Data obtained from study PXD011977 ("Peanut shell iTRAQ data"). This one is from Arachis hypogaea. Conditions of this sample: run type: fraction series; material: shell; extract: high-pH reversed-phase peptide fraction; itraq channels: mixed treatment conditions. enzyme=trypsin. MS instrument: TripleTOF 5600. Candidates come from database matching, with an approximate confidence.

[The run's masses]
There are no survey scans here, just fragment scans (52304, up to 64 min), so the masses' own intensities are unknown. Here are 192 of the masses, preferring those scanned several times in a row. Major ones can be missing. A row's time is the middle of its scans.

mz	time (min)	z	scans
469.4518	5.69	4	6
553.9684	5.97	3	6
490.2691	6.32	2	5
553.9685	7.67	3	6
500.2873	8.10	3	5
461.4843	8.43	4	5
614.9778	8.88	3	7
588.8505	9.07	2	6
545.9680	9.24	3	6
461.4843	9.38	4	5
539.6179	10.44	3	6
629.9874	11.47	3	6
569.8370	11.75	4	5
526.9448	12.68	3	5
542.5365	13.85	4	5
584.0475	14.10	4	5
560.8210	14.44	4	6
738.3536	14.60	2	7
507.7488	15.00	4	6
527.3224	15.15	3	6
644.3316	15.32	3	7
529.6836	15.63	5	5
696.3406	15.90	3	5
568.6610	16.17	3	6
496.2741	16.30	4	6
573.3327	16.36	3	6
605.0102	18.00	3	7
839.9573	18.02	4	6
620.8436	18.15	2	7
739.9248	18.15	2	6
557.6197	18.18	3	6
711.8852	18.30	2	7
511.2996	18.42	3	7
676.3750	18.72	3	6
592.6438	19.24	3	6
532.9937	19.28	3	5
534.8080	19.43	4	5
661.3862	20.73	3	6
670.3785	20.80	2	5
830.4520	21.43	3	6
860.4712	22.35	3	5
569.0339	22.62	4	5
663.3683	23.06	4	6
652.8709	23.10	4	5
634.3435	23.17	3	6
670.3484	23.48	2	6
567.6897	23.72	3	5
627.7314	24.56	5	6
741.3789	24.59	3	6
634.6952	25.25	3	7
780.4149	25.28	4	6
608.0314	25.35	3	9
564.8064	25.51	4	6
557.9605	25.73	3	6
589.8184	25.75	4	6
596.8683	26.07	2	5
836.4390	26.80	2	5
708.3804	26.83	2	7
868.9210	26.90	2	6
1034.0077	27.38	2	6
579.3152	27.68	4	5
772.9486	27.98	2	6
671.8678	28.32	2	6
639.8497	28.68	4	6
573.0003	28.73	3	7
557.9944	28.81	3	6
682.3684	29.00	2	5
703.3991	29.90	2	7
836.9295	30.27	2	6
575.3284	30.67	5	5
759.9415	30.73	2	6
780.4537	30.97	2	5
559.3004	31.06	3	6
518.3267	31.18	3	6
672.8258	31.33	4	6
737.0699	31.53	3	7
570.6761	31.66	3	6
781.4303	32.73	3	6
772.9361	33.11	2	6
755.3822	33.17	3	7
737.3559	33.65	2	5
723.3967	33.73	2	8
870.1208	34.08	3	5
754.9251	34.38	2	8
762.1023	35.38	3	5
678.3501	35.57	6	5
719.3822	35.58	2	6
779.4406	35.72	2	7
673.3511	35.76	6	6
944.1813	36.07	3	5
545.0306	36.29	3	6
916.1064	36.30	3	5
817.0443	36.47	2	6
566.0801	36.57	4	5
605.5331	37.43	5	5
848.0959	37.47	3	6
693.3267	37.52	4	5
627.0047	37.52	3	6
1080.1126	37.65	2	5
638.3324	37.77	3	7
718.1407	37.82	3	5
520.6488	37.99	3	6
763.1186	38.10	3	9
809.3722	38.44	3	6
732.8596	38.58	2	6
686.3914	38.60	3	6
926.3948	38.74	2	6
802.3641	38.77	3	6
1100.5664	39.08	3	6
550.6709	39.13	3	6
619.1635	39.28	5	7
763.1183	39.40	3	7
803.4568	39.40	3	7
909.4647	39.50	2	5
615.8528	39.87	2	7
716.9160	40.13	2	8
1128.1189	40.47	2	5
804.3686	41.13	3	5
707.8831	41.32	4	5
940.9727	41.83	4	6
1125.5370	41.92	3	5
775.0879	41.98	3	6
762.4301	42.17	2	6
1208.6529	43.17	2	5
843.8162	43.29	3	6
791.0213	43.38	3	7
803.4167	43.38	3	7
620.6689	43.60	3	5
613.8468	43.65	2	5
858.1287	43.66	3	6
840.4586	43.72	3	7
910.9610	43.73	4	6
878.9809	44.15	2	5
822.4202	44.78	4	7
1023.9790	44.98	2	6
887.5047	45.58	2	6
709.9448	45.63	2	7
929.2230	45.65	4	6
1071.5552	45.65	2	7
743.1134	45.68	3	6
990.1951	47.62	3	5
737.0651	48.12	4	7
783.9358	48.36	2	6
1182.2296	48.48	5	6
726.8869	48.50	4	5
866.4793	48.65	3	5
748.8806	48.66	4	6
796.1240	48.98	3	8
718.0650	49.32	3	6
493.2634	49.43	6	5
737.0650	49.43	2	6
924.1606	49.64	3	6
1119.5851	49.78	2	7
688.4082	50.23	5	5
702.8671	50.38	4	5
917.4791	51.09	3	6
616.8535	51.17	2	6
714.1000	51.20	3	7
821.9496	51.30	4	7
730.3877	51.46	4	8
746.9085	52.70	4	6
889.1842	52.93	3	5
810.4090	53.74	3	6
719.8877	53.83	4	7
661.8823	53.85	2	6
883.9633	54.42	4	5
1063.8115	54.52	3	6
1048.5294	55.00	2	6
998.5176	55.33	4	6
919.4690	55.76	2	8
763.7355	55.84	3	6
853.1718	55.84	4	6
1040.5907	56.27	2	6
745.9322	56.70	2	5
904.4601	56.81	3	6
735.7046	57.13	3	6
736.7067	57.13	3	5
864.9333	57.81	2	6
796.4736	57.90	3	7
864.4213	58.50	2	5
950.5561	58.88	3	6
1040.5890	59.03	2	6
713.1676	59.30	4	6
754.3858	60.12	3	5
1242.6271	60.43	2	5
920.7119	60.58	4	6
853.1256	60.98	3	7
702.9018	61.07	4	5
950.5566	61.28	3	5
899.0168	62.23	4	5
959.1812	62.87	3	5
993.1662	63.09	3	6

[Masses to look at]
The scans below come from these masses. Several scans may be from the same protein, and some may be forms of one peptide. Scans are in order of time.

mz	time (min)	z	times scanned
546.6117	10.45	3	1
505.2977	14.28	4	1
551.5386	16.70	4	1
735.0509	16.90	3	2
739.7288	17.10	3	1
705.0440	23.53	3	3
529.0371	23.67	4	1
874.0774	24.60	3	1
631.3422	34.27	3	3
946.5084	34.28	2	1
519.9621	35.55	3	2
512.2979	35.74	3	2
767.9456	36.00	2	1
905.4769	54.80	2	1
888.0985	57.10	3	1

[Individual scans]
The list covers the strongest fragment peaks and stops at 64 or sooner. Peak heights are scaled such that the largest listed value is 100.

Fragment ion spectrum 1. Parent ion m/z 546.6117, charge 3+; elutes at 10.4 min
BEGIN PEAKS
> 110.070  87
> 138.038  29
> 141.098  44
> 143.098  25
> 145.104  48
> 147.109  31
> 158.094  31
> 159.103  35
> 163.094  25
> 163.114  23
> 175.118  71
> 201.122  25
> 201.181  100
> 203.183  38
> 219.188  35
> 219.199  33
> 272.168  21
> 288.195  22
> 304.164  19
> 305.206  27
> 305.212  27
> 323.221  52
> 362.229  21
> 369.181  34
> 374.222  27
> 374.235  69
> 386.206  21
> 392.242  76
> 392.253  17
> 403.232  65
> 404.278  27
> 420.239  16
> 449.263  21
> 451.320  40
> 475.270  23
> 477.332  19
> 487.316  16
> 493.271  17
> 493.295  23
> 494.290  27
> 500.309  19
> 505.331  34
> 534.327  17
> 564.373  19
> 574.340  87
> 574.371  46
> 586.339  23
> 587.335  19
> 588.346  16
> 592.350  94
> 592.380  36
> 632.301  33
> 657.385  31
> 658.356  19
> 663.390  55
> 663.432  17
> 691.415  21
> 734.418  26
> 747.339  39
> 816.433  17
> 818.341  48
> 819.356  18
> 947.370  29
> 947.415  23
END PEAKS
Best candidate: [iTRAQ8plex]-SISVEADNDVER (confident, 99%)
From: Trafficking protein particle complex subunit 11 domain-containing protein (Ahy_B10g100345, A0A444WWA3)
Identified fragments:
ion	m/z
y1	175.118
y2	304.164
y3	403.232
y5	632.301
y6	747.339
y8	947.415
b1	392.242
b2	505.331
b3	592.350
y1-NH3	158.094
y3-NH3	386.206
b2-H2O	487.316
b3-H2O	574.340
a2	477.332
a3	564.373
whole tag	305.212

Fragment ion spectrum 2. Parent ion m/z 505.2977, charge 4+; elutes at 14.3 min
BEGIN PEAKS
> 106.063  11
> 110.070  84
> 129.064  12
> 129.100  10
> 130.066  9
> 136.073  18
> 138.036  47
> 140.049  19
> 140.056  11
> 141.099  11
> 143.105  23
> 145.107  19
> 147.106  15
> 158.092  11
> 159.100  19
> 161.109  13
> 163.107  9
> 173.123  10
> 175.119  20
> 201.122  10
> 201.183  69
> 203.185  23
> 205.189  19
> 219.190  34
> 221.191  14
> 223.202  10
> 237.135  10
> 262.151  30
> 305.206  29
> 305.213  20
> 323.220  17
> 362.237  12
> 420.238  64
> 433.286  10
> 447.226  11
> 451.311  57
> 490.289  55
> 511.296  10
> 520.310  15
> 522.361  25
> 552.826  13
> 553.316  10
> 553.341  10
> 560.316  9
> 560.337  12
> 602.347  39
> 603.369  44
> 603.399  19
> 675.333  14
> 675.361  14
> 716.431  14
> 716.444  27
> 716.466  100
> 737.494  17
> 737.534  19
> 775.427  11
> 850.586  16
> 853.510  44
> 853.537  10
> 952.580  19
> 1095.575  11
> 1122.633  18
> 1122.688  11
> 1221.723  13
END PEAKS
Best candidate: [iTRAQ8plex]-GGAILHVSTVEQAK[iTRAQ8plex] (confident, 99%)
From: Pyridoxal 5'-phosphate synthase-like subunit PDX1 (Ahy_B09g094862, A0A444XCB7)
Identified fragments:
ion	m/z
y1	451.311
y2	522.361
b1	362.237
b3	490.289
b4	603.369
b5	716.466
b6	853.510
b7	952.580
b8++	520.310
b8-H2O++	511.296
b9-H2O	1122.633
b10-H2O	1221.723
b13-H2O++	775.427
immonium H	110.070
whole tag	305.213

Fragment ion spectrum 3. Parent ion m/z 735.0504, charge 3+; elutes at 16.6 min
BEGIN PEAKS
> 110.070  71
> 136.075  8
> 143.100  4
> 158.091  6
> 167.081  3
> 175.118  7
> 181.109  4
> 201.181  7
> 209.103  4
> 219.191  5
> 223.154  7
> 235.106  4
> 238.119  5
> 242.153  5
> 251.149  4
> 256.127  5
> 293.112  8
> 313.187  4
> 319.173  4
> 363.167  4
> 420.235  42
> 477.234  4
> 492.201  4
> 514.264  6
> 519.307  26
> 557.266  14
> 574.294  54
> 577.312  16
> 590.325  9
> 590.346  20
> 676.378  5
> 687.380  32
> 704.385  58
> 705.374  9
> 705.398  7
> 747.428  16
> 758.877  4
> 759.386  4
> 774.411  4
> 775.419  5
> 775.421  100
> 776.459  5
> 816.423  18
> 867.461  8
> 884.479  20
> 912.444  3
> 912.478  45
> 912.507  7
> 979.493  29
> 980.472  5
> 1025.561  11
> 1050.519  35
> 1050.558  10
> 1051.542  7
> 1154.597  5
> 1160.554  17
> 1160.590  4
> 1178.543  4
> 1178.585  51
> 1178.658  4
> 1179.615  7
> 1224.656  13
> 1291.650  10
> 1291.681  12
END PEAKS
Best candidate: [iTRAQ8plex]-DVANAHIQAYEIPSASGR (confident, 99%)
From: NAD-dependent epimerase/dehydratase domain-containing protein (Ahy_A03g013821, A0A445DW95)
Identified fragments:
ion	m/z
y1	175.118
y3	319.173
y5	477.234
y6	574.294
y7	687.380
y8	816.423
y9	979.493
y10	1050.519
y11	1178.585
y12	1291.650
b1	420.235
b2	519.307
b3	590.346
b4	704.385
b5	775.421
b6	912.478
b7	1025.561
b8++	577.312
b9	1224.656
b11++	758.877
y1-NH3	158.091
y6-NH3	557.266
y11-H2O	1160.554
a5	747.428
a6	884.479
int AH-CO	181.109
int AH	209.103
int HI-CO	223.154
int AY	235.106
int PSA-H2O	238.119
int HI	251.149
int PSA	256.127
int YE	293.112
int IQA	313.187
int QAY	363.167
immonium H	110.070
immonium Y	136.075

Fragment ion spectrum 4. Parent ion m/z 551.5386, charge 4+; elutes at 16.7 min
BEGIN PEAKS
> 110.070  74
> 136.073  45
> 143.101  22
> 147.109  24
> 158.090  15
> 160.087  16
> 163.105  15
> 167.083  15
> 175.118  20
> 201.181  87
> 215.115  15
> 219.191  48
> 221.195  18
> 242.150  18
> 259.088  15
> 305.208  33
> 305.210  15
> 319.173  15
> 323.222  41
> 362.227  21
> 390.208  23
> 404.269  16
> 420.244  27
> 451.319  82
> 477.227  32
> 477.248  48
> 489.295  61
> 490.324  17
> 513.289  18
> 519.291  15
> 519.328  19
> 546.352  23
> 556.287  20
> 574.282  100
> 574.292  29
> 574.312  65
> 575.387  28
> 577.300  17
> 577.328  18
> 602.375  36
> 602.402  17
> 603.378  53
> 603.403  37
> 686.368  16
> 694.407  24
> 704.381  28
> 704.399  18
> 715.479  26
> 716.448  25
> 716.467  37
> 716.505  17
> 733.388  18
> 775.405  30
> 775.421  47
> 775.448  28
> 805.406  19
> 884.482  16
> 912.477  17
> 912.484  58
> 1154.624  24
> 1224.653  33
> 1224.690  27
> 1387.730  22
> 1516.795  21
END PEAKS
The same neutral mass as scan 3, at another charge and at about the same time. The peaks in common include that scan's b1, b4, b5, b6, b9, y1, y3 and y6.
Best candidate: [iTRAQ8plex]-DVANAHIQAYEIPSASGR (confident, 99%)
From: NAD-dependent epimerase/dehydratase domain-containing protein (Ahy_A03g013821, A0A445DW95)
Identified fragments:
ion	m/z
y1	175.118
y3	319.173
y3++	160.087
y4	390.208
y5	477.248
y6	574.292
b1	420.244
b4	704.381
b5	775.421
b6	912.484
b7++	513.289
b8++	577.328
b9	1224.653
b10	1387.730
b11	1516.795
y1-NH3	158.090
y2-NH3	215.115
y6-H2O	556.287
b4-H2O	686.368
immonium H	110.070
immonium Y	136.073
whole tag	305.210

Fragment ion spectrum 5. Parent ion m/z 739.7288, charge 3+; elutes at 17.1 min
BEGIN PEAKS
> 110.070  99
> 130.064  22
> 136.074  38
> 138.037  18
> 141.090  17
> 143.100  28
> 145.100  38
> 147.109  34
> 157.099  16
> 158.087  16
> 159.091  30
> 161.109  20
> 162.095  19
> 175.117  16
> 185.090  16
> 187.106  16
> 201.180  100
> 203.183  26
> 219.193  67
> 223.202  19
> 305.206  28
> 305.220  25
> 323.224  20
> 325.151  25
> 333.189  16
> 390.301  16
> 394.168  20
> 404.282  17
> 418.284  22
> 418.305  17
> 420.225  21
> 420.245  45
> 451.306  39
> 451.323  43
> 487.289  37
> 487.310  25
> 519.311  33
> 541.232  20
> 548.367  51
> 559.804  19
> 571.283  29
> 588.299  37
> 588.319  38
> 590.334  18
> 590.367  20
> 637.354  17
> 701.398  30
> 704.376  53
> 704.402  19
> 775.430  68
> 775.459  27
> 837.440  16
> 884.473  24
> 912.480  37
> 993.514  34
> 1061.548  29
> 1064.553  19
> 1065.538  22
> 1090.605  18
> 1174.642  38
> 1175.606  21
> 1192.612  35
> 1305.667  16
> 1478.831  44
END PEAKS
Best candidate: [iTRAQ8plex]-DVANAHIQAYEIPSATGR (fairly confident, 90%)
From: a variant or close relative of NAD-dependent epimerase/dehydratase domain-containing protein (Ahy_A03g013821, A0A445DW95)
Identified fragments:
ion	m/z
y1	175.117
y3	333.189
y6	588.319
y7	701.398
y9	993.514
y10	1064.553
y11	1192.612
y12	1305.667
b1	420.245
b2	519.311
b3	590.334
b4	704.376
b5	775.430
b6	912.480
y6-NH3	571.283
y11-NH3++	588.299
immonium H	110.070
immonium Y	136.074

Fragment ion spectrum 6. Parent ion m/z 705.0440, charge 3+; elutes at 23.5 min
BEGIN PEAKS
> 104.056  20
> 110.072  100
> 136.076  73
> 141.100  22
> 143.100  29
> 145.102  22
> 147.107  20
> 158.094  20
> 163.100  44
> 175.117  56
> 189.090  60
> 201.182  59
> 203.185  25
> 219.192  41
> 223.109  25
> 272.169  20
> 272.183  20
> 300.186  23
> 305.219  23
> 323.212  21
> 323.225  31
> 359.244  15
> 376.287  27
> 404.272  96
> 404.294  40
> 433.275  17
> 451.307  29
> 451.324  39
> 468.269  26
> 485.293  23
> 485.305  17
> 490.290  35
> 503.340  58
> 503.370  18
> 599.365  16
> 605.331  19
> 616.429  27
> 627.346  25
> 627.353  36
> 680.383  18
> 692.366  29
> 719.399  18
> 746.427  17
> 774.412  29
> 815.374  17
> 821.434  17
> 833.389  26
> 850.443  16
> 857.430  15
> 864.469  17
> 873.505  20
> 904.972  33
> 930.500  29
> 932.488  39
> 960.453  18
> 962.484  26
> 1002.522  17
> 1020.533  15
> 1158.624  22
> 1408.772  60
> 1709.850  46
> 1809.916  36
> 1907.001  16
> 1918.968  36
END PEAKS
Best candidate: [iTRAQ8plex]-VVLTSSMAAVSYDGRPR (fairly confident, 90%)
From: NAD-dependent epimerase/dehydratase domain-containing protein (Ahy_A03g013821, A0A445DW95)
Identified fragments:
ion	m/z
y1	175.117
y2	272.169
y4	485.293
y9	1020.533
y16	1709.850
b1	404.272
b2	503.340
b3	616.429
y1-NH3	158.094
y4-NH3	468.269
y7-NH3	833.389
y9-H2O	1002.522
a1	376.287
immonium Y	136.076

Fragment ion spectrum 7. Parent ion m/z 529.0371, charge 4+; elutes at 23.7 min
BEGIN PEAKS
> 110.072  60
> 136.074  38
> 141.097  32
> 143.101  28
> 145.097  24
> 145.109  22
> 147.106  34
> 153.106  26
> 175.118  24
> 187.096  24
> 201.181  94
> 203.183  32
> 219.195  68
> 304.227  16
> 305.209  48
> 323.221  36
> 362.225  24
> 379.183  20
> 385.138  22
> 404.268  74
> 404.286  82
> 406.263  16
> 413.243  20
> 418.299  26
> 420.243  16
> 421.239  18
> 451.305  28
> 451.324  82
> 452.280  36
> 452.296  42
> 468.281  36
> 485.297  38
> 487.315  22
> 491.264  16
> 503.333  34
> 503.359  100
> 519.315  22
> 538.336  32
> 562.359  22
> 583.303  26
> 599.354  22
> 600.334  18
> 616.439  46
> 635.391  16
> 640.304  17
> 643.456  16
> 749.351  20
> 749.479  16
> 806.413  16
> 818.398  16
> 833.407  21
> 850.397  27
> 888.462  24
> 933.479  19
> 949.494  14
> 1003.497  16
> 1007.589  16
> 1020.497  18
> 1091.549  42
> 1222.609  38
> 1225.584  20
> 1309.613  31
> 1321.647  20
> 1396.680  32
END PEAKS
Same neutral mass as scan 6, in a different charge state and at about the same time. Recurring here: scan 6's b3, y1 and y4.
Best candidate: [iTRAQ8plex]-VVLTSSMAAVSYDGRPR (confident, 99%)
From: NAD-dependent epimerase/dehydratase domain-containing protein (Ahy_A03g013821, A0A445DW95)
Identified fragments:
ion	m/z
y1	175.118
y4	485.297
y5	600.334
y8	949.494
y10	1091.549
y11	1222.609
y12	1309.613
y13	1396.680
y14++	749.351
b1	404.286
b2	503.359
b3	616.439
y5-NH3	583.303
y7-NH3	833.407
y9-NH3	1003.497
immonium Y	136.074

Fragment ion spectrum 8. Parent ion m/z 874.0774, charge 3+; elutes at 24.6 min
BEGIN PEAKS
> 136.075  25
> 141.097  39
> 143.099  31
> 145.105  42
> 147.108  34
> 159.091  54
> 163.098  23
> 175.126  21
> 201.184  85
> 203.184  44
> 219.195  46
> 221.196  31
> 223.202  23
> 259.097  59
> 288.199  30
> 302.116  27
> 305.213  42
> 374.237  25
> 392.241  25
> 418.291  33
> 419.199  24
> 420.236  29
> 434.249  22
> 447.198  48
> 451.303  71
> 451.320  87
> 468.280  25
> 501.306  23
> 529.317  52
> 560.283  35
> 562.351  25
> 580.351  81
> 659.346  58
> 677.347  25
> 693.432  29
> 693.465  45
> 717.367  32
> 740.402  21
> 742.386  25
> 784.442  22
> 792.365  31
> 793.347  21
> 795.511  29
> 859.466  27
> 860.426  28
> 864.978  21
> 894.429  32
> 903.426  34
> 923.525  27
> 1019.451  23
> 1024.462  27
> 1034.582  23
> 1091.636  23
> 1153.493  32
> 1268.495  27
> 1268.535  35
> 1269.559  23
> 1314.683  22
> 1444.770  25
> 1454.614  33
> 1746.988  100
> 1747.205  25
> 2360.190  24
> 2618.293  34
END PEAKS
Best candidate: [iTRAQ8plex]-DQEDTMEDWDQETLEK[iTRAQ8plex] (confident, 99%)
From: C3H1-type domain-containing protein (Ahy_A06g025934, A0A444YNC3)
Identified fragments:
ion	m/z
y1	451.320
y2	580.351
y3	693.432
y5	923.525
b1	420.236
b3	677.347
b4	792.365
b6	1024.462
b7	1153.493
b8	1268.535
b9	1454.614
y2-H2O	562.351
y6-NH3	1034.582
a1	392.241
immonium W	159.091
whole tag	305.213

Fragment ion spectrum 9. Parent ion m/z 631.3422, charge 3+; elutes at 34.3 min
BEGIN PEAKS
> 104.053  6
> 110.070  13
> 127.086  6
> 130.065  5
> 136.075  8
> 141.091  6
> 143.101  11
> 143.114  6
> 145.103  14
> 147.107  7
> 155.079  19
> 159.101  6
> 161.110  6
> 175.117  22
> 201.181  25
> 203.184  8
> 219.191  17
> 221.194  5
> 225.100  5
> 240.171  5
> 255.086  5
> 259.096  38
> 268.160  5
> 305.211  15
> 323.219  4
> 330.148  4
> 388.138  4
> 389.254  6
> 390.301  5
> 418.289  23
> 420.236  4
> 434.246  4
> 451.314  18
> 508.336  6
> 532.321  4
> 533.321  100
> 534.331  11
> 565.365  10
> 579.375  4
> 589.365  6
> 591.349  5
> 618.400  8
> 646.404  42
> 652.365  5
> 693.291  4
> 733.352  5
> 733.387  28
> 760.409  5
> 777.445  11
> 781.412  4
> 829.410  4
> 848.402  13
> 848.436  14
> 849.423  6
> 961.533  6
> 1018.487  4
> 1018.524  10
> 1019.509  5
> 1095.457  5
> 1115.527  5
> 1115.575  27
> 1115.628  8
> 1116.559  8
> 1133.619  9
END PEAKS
Best candidate: [iTRAQ8plex]-LDIMPGIDTNETIR (confident, 99%)
From: Chaperone protein dnaJ (Ahy_A04g020287, A0A445DHJ6)
Identified fragments:
ion	m/z
y1	175.117
y3	389.254
y6	733.387
y7	848.402
y9	1018.524
y10	1115.575
b1	418.289
b2	533.321
b3	646.404
b4	777.445
a1	390.301
int PG-CO	127.086
int PG	155.079
immonium M	104.053
whole tag	305.211

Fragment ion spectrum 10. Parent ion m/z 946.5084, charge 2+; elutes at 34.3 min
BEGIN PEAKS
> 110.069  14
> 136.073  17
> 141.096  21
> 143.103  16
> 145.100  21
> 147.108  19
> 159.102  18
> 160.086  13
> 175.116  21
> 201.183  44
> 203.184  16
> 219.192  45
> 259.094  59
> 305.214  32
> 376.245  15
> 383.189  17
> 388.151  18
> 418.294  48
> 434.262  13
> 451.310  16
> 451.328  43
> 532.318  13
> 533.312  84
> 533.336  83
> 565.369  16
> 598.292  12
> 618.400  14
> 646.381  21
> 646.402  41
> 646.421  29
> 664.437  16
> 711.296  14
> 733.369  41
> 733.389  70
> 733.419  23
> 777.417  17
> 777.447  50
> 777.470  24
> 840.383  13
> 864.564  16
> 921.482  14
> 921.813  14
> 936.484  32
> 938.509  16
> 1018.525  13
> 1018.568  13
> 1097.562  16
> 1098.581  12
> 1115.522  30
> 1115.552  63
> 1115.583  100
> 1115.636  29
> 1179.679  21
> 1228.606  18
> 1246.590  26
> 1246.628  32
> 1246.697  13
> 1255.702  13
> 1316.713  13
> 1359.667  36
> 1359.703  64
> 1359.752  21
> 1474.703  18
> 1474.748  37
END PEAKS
The same neutral mass as scan 9, at another charge and at about the same time. The peaks in common include that scan's b1, b3, b4, y1, y6, y9 and y10.
Best candidate: [iTRAQ8plex]-LDIMPGIDTNETIR (confident, 99%)
From: Chaperone protein dnaJ (Ahy_A04g020287, A0A445DHJ6)
Identified fragments:
ion	m/z
y1	175.116
y6	733.389
y9	1018.525
y10	1115.583
y11	1246.628
y12	1359.703
y13	1474.703
b1	418.294
b3	646.402
b4	777.447
y10-H2O	1097.562
y11-H2O	1228.606
whole tag	305.214

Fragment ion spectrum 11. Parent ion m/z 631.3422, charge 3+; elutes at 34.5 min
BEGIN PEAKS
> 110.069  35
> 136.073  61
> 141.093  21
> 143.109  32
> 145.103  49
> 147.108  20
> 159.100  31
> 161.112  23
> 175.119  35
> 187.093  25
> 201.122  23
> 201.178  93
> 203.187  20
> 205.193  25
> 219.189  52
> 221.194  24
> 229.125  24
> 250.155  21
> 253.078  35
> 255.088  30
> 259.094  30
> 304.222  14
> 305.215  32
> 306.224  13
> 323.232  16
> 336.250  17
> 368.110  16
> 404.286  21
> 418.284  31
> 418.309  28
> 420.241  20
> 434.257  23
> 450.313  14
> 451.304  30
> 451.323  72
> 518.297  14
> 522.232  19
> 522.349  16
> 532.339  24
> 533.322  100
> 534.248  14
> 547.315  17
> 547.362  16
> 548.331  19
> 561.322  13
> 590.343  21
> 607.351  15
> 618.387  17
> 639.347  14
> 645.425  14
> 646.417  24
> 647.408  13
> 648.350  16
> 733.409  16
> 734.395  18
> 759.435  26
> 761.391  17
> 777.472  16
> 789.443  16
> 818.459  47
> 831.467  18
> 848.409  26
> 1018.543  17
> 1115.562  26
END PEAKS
The same precursor as scan 9 and at about the same time. Shared peaks include scan 9's b2, b3, y1, y7 and y10.
Best candidate: [iTRAQ8plex]-LDIMPGIDTNETIR (fairly confident, 90%)
From: Chaperone protein dnaJ (Ahy_A04g020287, A0A445DHJ6)
Identified fragments:
ion	m/z
y1	175.119
y4	518.297
y7	848.409
y10	1115.562
b2	533.322
b3	646.417
b4-H2O	759.435
whole tag	305.215

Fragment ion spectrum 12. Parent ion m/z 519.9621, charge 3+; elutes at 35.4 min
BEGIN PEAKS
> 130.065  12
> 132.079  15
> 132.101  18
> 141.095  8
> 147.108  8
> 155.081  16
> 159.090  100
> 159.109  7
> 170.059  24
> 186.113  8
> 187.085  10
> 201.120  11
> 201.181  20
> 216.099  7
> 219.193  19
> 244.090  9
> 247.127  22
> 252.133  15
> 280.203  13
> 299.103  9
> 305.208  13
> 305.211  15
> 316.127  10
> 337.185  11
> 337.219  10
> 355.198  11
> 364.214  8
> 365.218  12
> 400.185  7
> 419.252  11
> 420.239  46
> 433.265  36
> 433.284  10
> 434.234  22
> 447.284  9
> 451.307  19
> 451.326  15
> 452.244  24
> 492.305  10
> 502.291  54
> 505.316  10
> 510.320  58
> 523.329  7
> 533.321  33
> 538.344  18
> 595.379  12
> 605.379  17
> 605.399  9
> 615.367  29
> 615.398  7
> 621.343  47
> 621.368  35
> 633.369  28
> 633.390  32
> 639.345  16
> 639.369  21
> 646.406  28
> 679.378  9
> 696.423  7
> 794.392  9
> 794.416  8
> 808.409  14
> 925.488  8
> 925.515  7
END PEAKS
Best candidate: [iTRAQ8plex]-QSLPPGLSVQDL (fairly confident, 90%)
From: 60S ribosomal protein L38 (Ahy_A04g017661, A0A445DBQ8)
Identified fragments:
ion	m/z
y1	132.101
y2	247.127
y9	925.488
b1	433.265
b3	633.390
b2-H2O	502.291
b3-H2O	615.367
a2	492.305
a3	605.399
whole tag	305.211

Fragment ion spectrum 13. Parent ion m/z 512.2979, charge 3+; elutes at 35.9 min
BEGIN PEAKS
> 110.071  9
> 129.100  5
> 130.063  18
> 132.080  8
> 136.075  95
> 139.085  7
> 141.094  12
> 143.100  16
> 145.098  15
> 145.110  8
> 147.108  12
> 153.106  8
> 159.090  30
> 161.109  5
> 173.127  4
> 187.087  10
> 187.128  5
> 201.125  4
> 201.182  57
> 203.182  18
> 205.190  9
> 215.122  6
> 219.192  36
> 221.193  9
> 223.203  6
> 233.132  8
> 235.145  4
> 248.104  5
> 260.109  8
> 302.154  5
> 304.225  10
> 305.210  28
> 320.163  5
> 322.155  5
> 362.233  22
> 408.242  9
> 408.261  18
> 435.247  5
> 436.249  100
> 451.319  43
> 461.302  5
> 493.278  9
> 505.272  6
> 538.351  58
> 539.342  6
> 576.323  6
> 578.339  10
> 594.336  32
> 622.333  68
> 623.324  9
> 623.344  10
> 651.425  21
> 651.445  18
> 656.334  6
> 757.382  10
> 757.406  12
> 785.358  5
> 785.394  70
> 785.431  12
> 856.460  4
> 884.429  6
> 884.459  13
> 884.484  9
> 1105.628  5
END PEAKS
Best candidate: [iTRAQ8plex]-MWYVLSK[iTRAQ8plex] (confident, 99%)
From: NAD-dependent epimerase/dehydratase domain-containing protein (Ahy_A03g013821, A0A445DW95)
Identified fragments:
ion	m/z
y1	451.319
y2	538.351
y3	651.425
b1	436.249
b2	622.333
b3	785.394
b4	884.459
a1	408.261
a2	594.336
a3	757.406
int LS-CO	173.127
int LS	201.125
immonium Y	136.075
immonium W	159.090
whole tag	305.210

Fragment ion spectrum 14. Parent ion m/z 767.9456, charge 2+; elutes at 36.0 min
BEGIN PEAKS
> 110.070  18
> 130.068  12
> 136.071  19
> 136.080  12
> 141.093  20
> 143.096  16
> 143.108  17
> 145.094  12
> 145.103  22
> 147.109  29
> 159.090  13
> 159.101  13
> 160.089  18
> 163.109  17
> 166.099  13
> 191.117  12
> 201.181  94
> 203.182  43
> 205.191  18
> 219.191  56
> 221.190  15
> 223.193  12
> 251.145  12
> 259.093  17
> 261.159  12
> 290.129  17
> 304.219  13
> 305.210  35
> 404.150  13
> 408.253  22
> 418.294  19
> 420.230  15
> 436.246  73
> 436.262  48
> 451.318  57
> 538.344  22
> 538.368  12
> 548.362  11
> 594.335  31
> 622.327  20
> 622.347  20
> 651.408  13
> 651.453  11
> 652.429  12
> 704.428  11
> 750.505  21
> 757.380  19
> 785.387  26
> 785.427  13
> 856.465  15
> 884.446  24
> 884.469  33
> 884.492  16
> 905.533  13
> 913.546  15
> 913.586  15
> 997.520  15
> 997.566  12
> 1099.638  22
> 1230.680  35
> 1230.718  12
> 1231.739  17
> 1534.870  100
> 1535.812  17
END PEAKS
Same neutral mass as scan 13, in a different charge state and at about the same time. Shared peaks include that scan's b1, b2, b3, b4, y1 and y2.
Best candidate: [iTRAQ8plex]-MWYVLSK[iTRAQ8plex] (confident, 99%)
From: NAD-dependent epimerase/dehydratase domain-containing protein (Ahy_A03g013821, A0A445DW95)
Identified fragments:
ion	m/z
y1	451.318
y2	538.344
y4	750.505
y5	913.546
y6	1099.638
b1	436.246
b2	622.327
b3	785.387
b4	884.469
b5	997.566
a1	408.253
a2	594.335
a4	856.465
immonium W	159.090
whole tag	305.210

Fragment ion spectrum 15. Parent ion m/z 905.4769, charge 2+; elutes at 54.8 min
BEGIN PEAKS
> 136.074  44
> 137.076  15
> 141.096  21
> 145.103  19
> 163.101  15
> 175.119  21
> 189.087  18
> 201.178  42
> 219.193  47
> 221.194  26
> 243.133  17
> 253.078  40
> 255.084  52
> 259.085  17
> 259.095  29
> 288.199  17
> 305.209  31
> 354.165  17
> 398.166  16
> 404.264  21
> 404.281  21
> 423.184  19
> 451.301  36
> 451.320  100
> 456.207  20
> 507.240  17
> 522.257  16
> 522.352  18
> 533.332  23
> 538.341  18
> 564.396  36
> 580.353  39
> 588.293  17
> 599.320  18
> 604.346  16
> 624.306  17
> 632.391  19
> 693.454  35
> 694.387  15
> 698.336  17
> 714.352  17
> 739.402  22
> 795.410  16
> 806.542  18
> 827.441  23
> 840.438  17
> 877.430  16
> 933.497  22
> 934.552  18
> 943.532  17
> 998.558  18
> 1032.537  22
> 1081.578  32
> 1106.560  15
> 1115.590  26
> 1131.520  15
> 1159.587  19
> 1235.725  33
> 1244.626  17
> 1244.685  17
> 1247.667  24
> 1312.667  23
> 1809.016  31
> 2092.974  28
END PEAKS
Best candidate: no confident match

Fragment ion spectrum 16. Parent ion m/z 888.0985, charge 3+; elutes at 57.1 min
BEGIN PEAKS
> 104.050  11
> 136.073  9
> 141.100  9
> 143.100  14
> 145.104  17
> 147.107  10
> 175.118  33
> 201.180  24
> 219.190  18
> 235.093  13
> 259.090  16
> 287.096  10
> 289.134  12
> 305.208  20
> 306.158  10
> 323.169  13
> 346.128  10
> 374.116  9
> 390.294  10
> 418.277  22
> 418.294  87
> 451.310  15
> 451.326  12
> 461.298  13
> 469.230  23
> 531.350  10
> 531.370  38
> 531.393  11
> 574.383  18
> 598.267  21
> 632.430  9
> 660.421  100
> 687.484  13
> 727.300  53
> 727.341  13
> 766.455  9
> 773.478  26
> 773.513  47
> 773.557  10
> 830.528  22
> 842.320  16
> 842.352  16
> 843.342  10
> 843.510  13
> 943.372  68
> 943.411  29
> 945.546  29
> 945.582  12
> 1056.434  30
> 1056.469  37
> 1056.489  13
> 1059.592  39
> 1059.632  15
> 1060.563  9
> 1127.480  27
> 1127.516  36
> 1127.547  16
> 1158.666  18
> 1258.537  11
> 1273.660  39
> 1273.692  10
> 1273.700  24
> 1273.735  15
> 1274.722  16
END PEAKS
Best candidate: [iTRAQ8plex]-ILELGDNVDMMALTDEEYMR (confident, 99%)
From: Trafficking protein particle complex subunit 11 domain-containing protein (Ahy_B10g100345, A0A444WWA3)
Identified fragments:
ion	m/z
y1	175.118
y2	306.158
y3	469.230
y4	598.267
y5	727.300
y6	842.320
y7	943.372
y8	1056.469
y9	1127.516
y10	1258.537
b1	418.294
b3	660.421
b4	773.513
b5	830.528
b6	945.546
b7	1059.592
b8	1158.666
b9	1273.692
y2-NH3	289.134
a1	390.294
a3	632.430
int EE	259.090
int GDN	287.096
int DEE	374.116
immonium M	104.050
immonium Y	136.073

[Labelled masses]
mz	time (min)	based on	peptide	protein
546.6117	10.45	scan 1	[iTRAQ8plex]-SISVEADNDVER	Trafficking protein particle complex subunit 11 domain-containing protein (A0A444WWA3)
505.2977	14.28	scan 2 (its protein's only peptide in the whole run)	[iTRAQ8plex]-GGAILHVSTVEQAK[iTRAQ8plex]	Pyridoxal 5'-phosphate synthase-like subunit PDX1 (A0A444XCB7) (rests on one peptide)
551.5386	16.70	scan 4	[iTRAQ8plex]-DVANAHIQAYEIPSASGR	NAD-dependent epimerase/dehydratase domain-containing protein (A0A445DW95)
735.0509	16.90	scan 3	[iTRAQ8plex]-DVANAHIQAYEIPSASGR	NAD-dependent epimerase/dehydratase domain-containing protein (A0A445DW95)
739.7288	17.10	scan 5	[iTRAQ8plex]-DVANAHIQAYEIPSATGR	a variant or close relative of NAD-dependent epimerase/dehydratase domain-containing protein (A0A445DW95)
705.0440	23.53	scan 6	[iTRAQ8plex]-VVLTSSMAAVSYDGRPR	NAD-dependent epimerase/dehydratase domain-containing protein (A0A445DW95)
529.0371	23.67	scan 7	[iTRAQ8plex]-VVLTSSMAAVSYDGRPR	NAD-dependent epimerase/dehydratase domain-containing protein (A0A445DW95)
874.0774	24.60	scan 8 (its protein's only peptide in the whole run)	[iTRAQ8plex]-DQEDTMEDWDQETLEK[iTRAQ8plex]	C3H1-type domain-containing protein (A0A444YNC3) (rests on one peptide)
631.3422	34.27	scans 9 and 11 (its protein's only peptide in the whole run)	[iTRAQ8plex]-LDIMPGIDTNETIR	Chaperone protein dnaJ (A0A445DHJ6) (rests on one peptide)
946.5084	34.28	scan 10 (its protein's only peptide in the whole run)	[iTRAQ8plex]-LDIMPGIDTNETIR	Chaperone protein dnaJ (A0A445DHJ6) (rests on one peptide)
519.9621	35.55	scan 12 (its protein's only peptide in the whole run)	[iTRAQ8plex]-QSLPPGLSVQDL	60S ribosomal protein L38 (A0A445DBQ8) (rests on one peptide)
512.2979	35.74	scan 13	[iTRAQ8plex]-MWYVLSK[iTRAQ8plex]	NAD-dependent epimerase/dehydratase domain-containing protein (A0A445DW95)
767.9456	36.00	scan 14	[iTRAQ8plex]-MWYVLSK[iTRAQ8plex]	NAD-dependent epimerase/dehydratase domain-containing protein (A0A445DW95)
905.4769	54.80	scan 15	unknown	-
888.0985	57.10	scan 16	[iTRAQ8plex]-ILELGDNVDMMALTDEEYMR	Trafficking protein particle complex subunit 11 domain-containing protein (A0A444WWA3)

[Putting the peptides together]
- Scans 1 and 16: 2 peptides of Trafficking protein particle complex subunit 11 domain-containing protein (Ahy_B10g100345, A0A444WWA3). These scans cover residues 403-422 and 965-976 of its 1183 residues.
- Scans 3, 4, 5, 6, 7, 13 and 14: 4 peptides of NAD-dependent epimerase/dehydratase domain-containing protein (Ahy_A03g013821, A0A445DW95) or of its close relatives.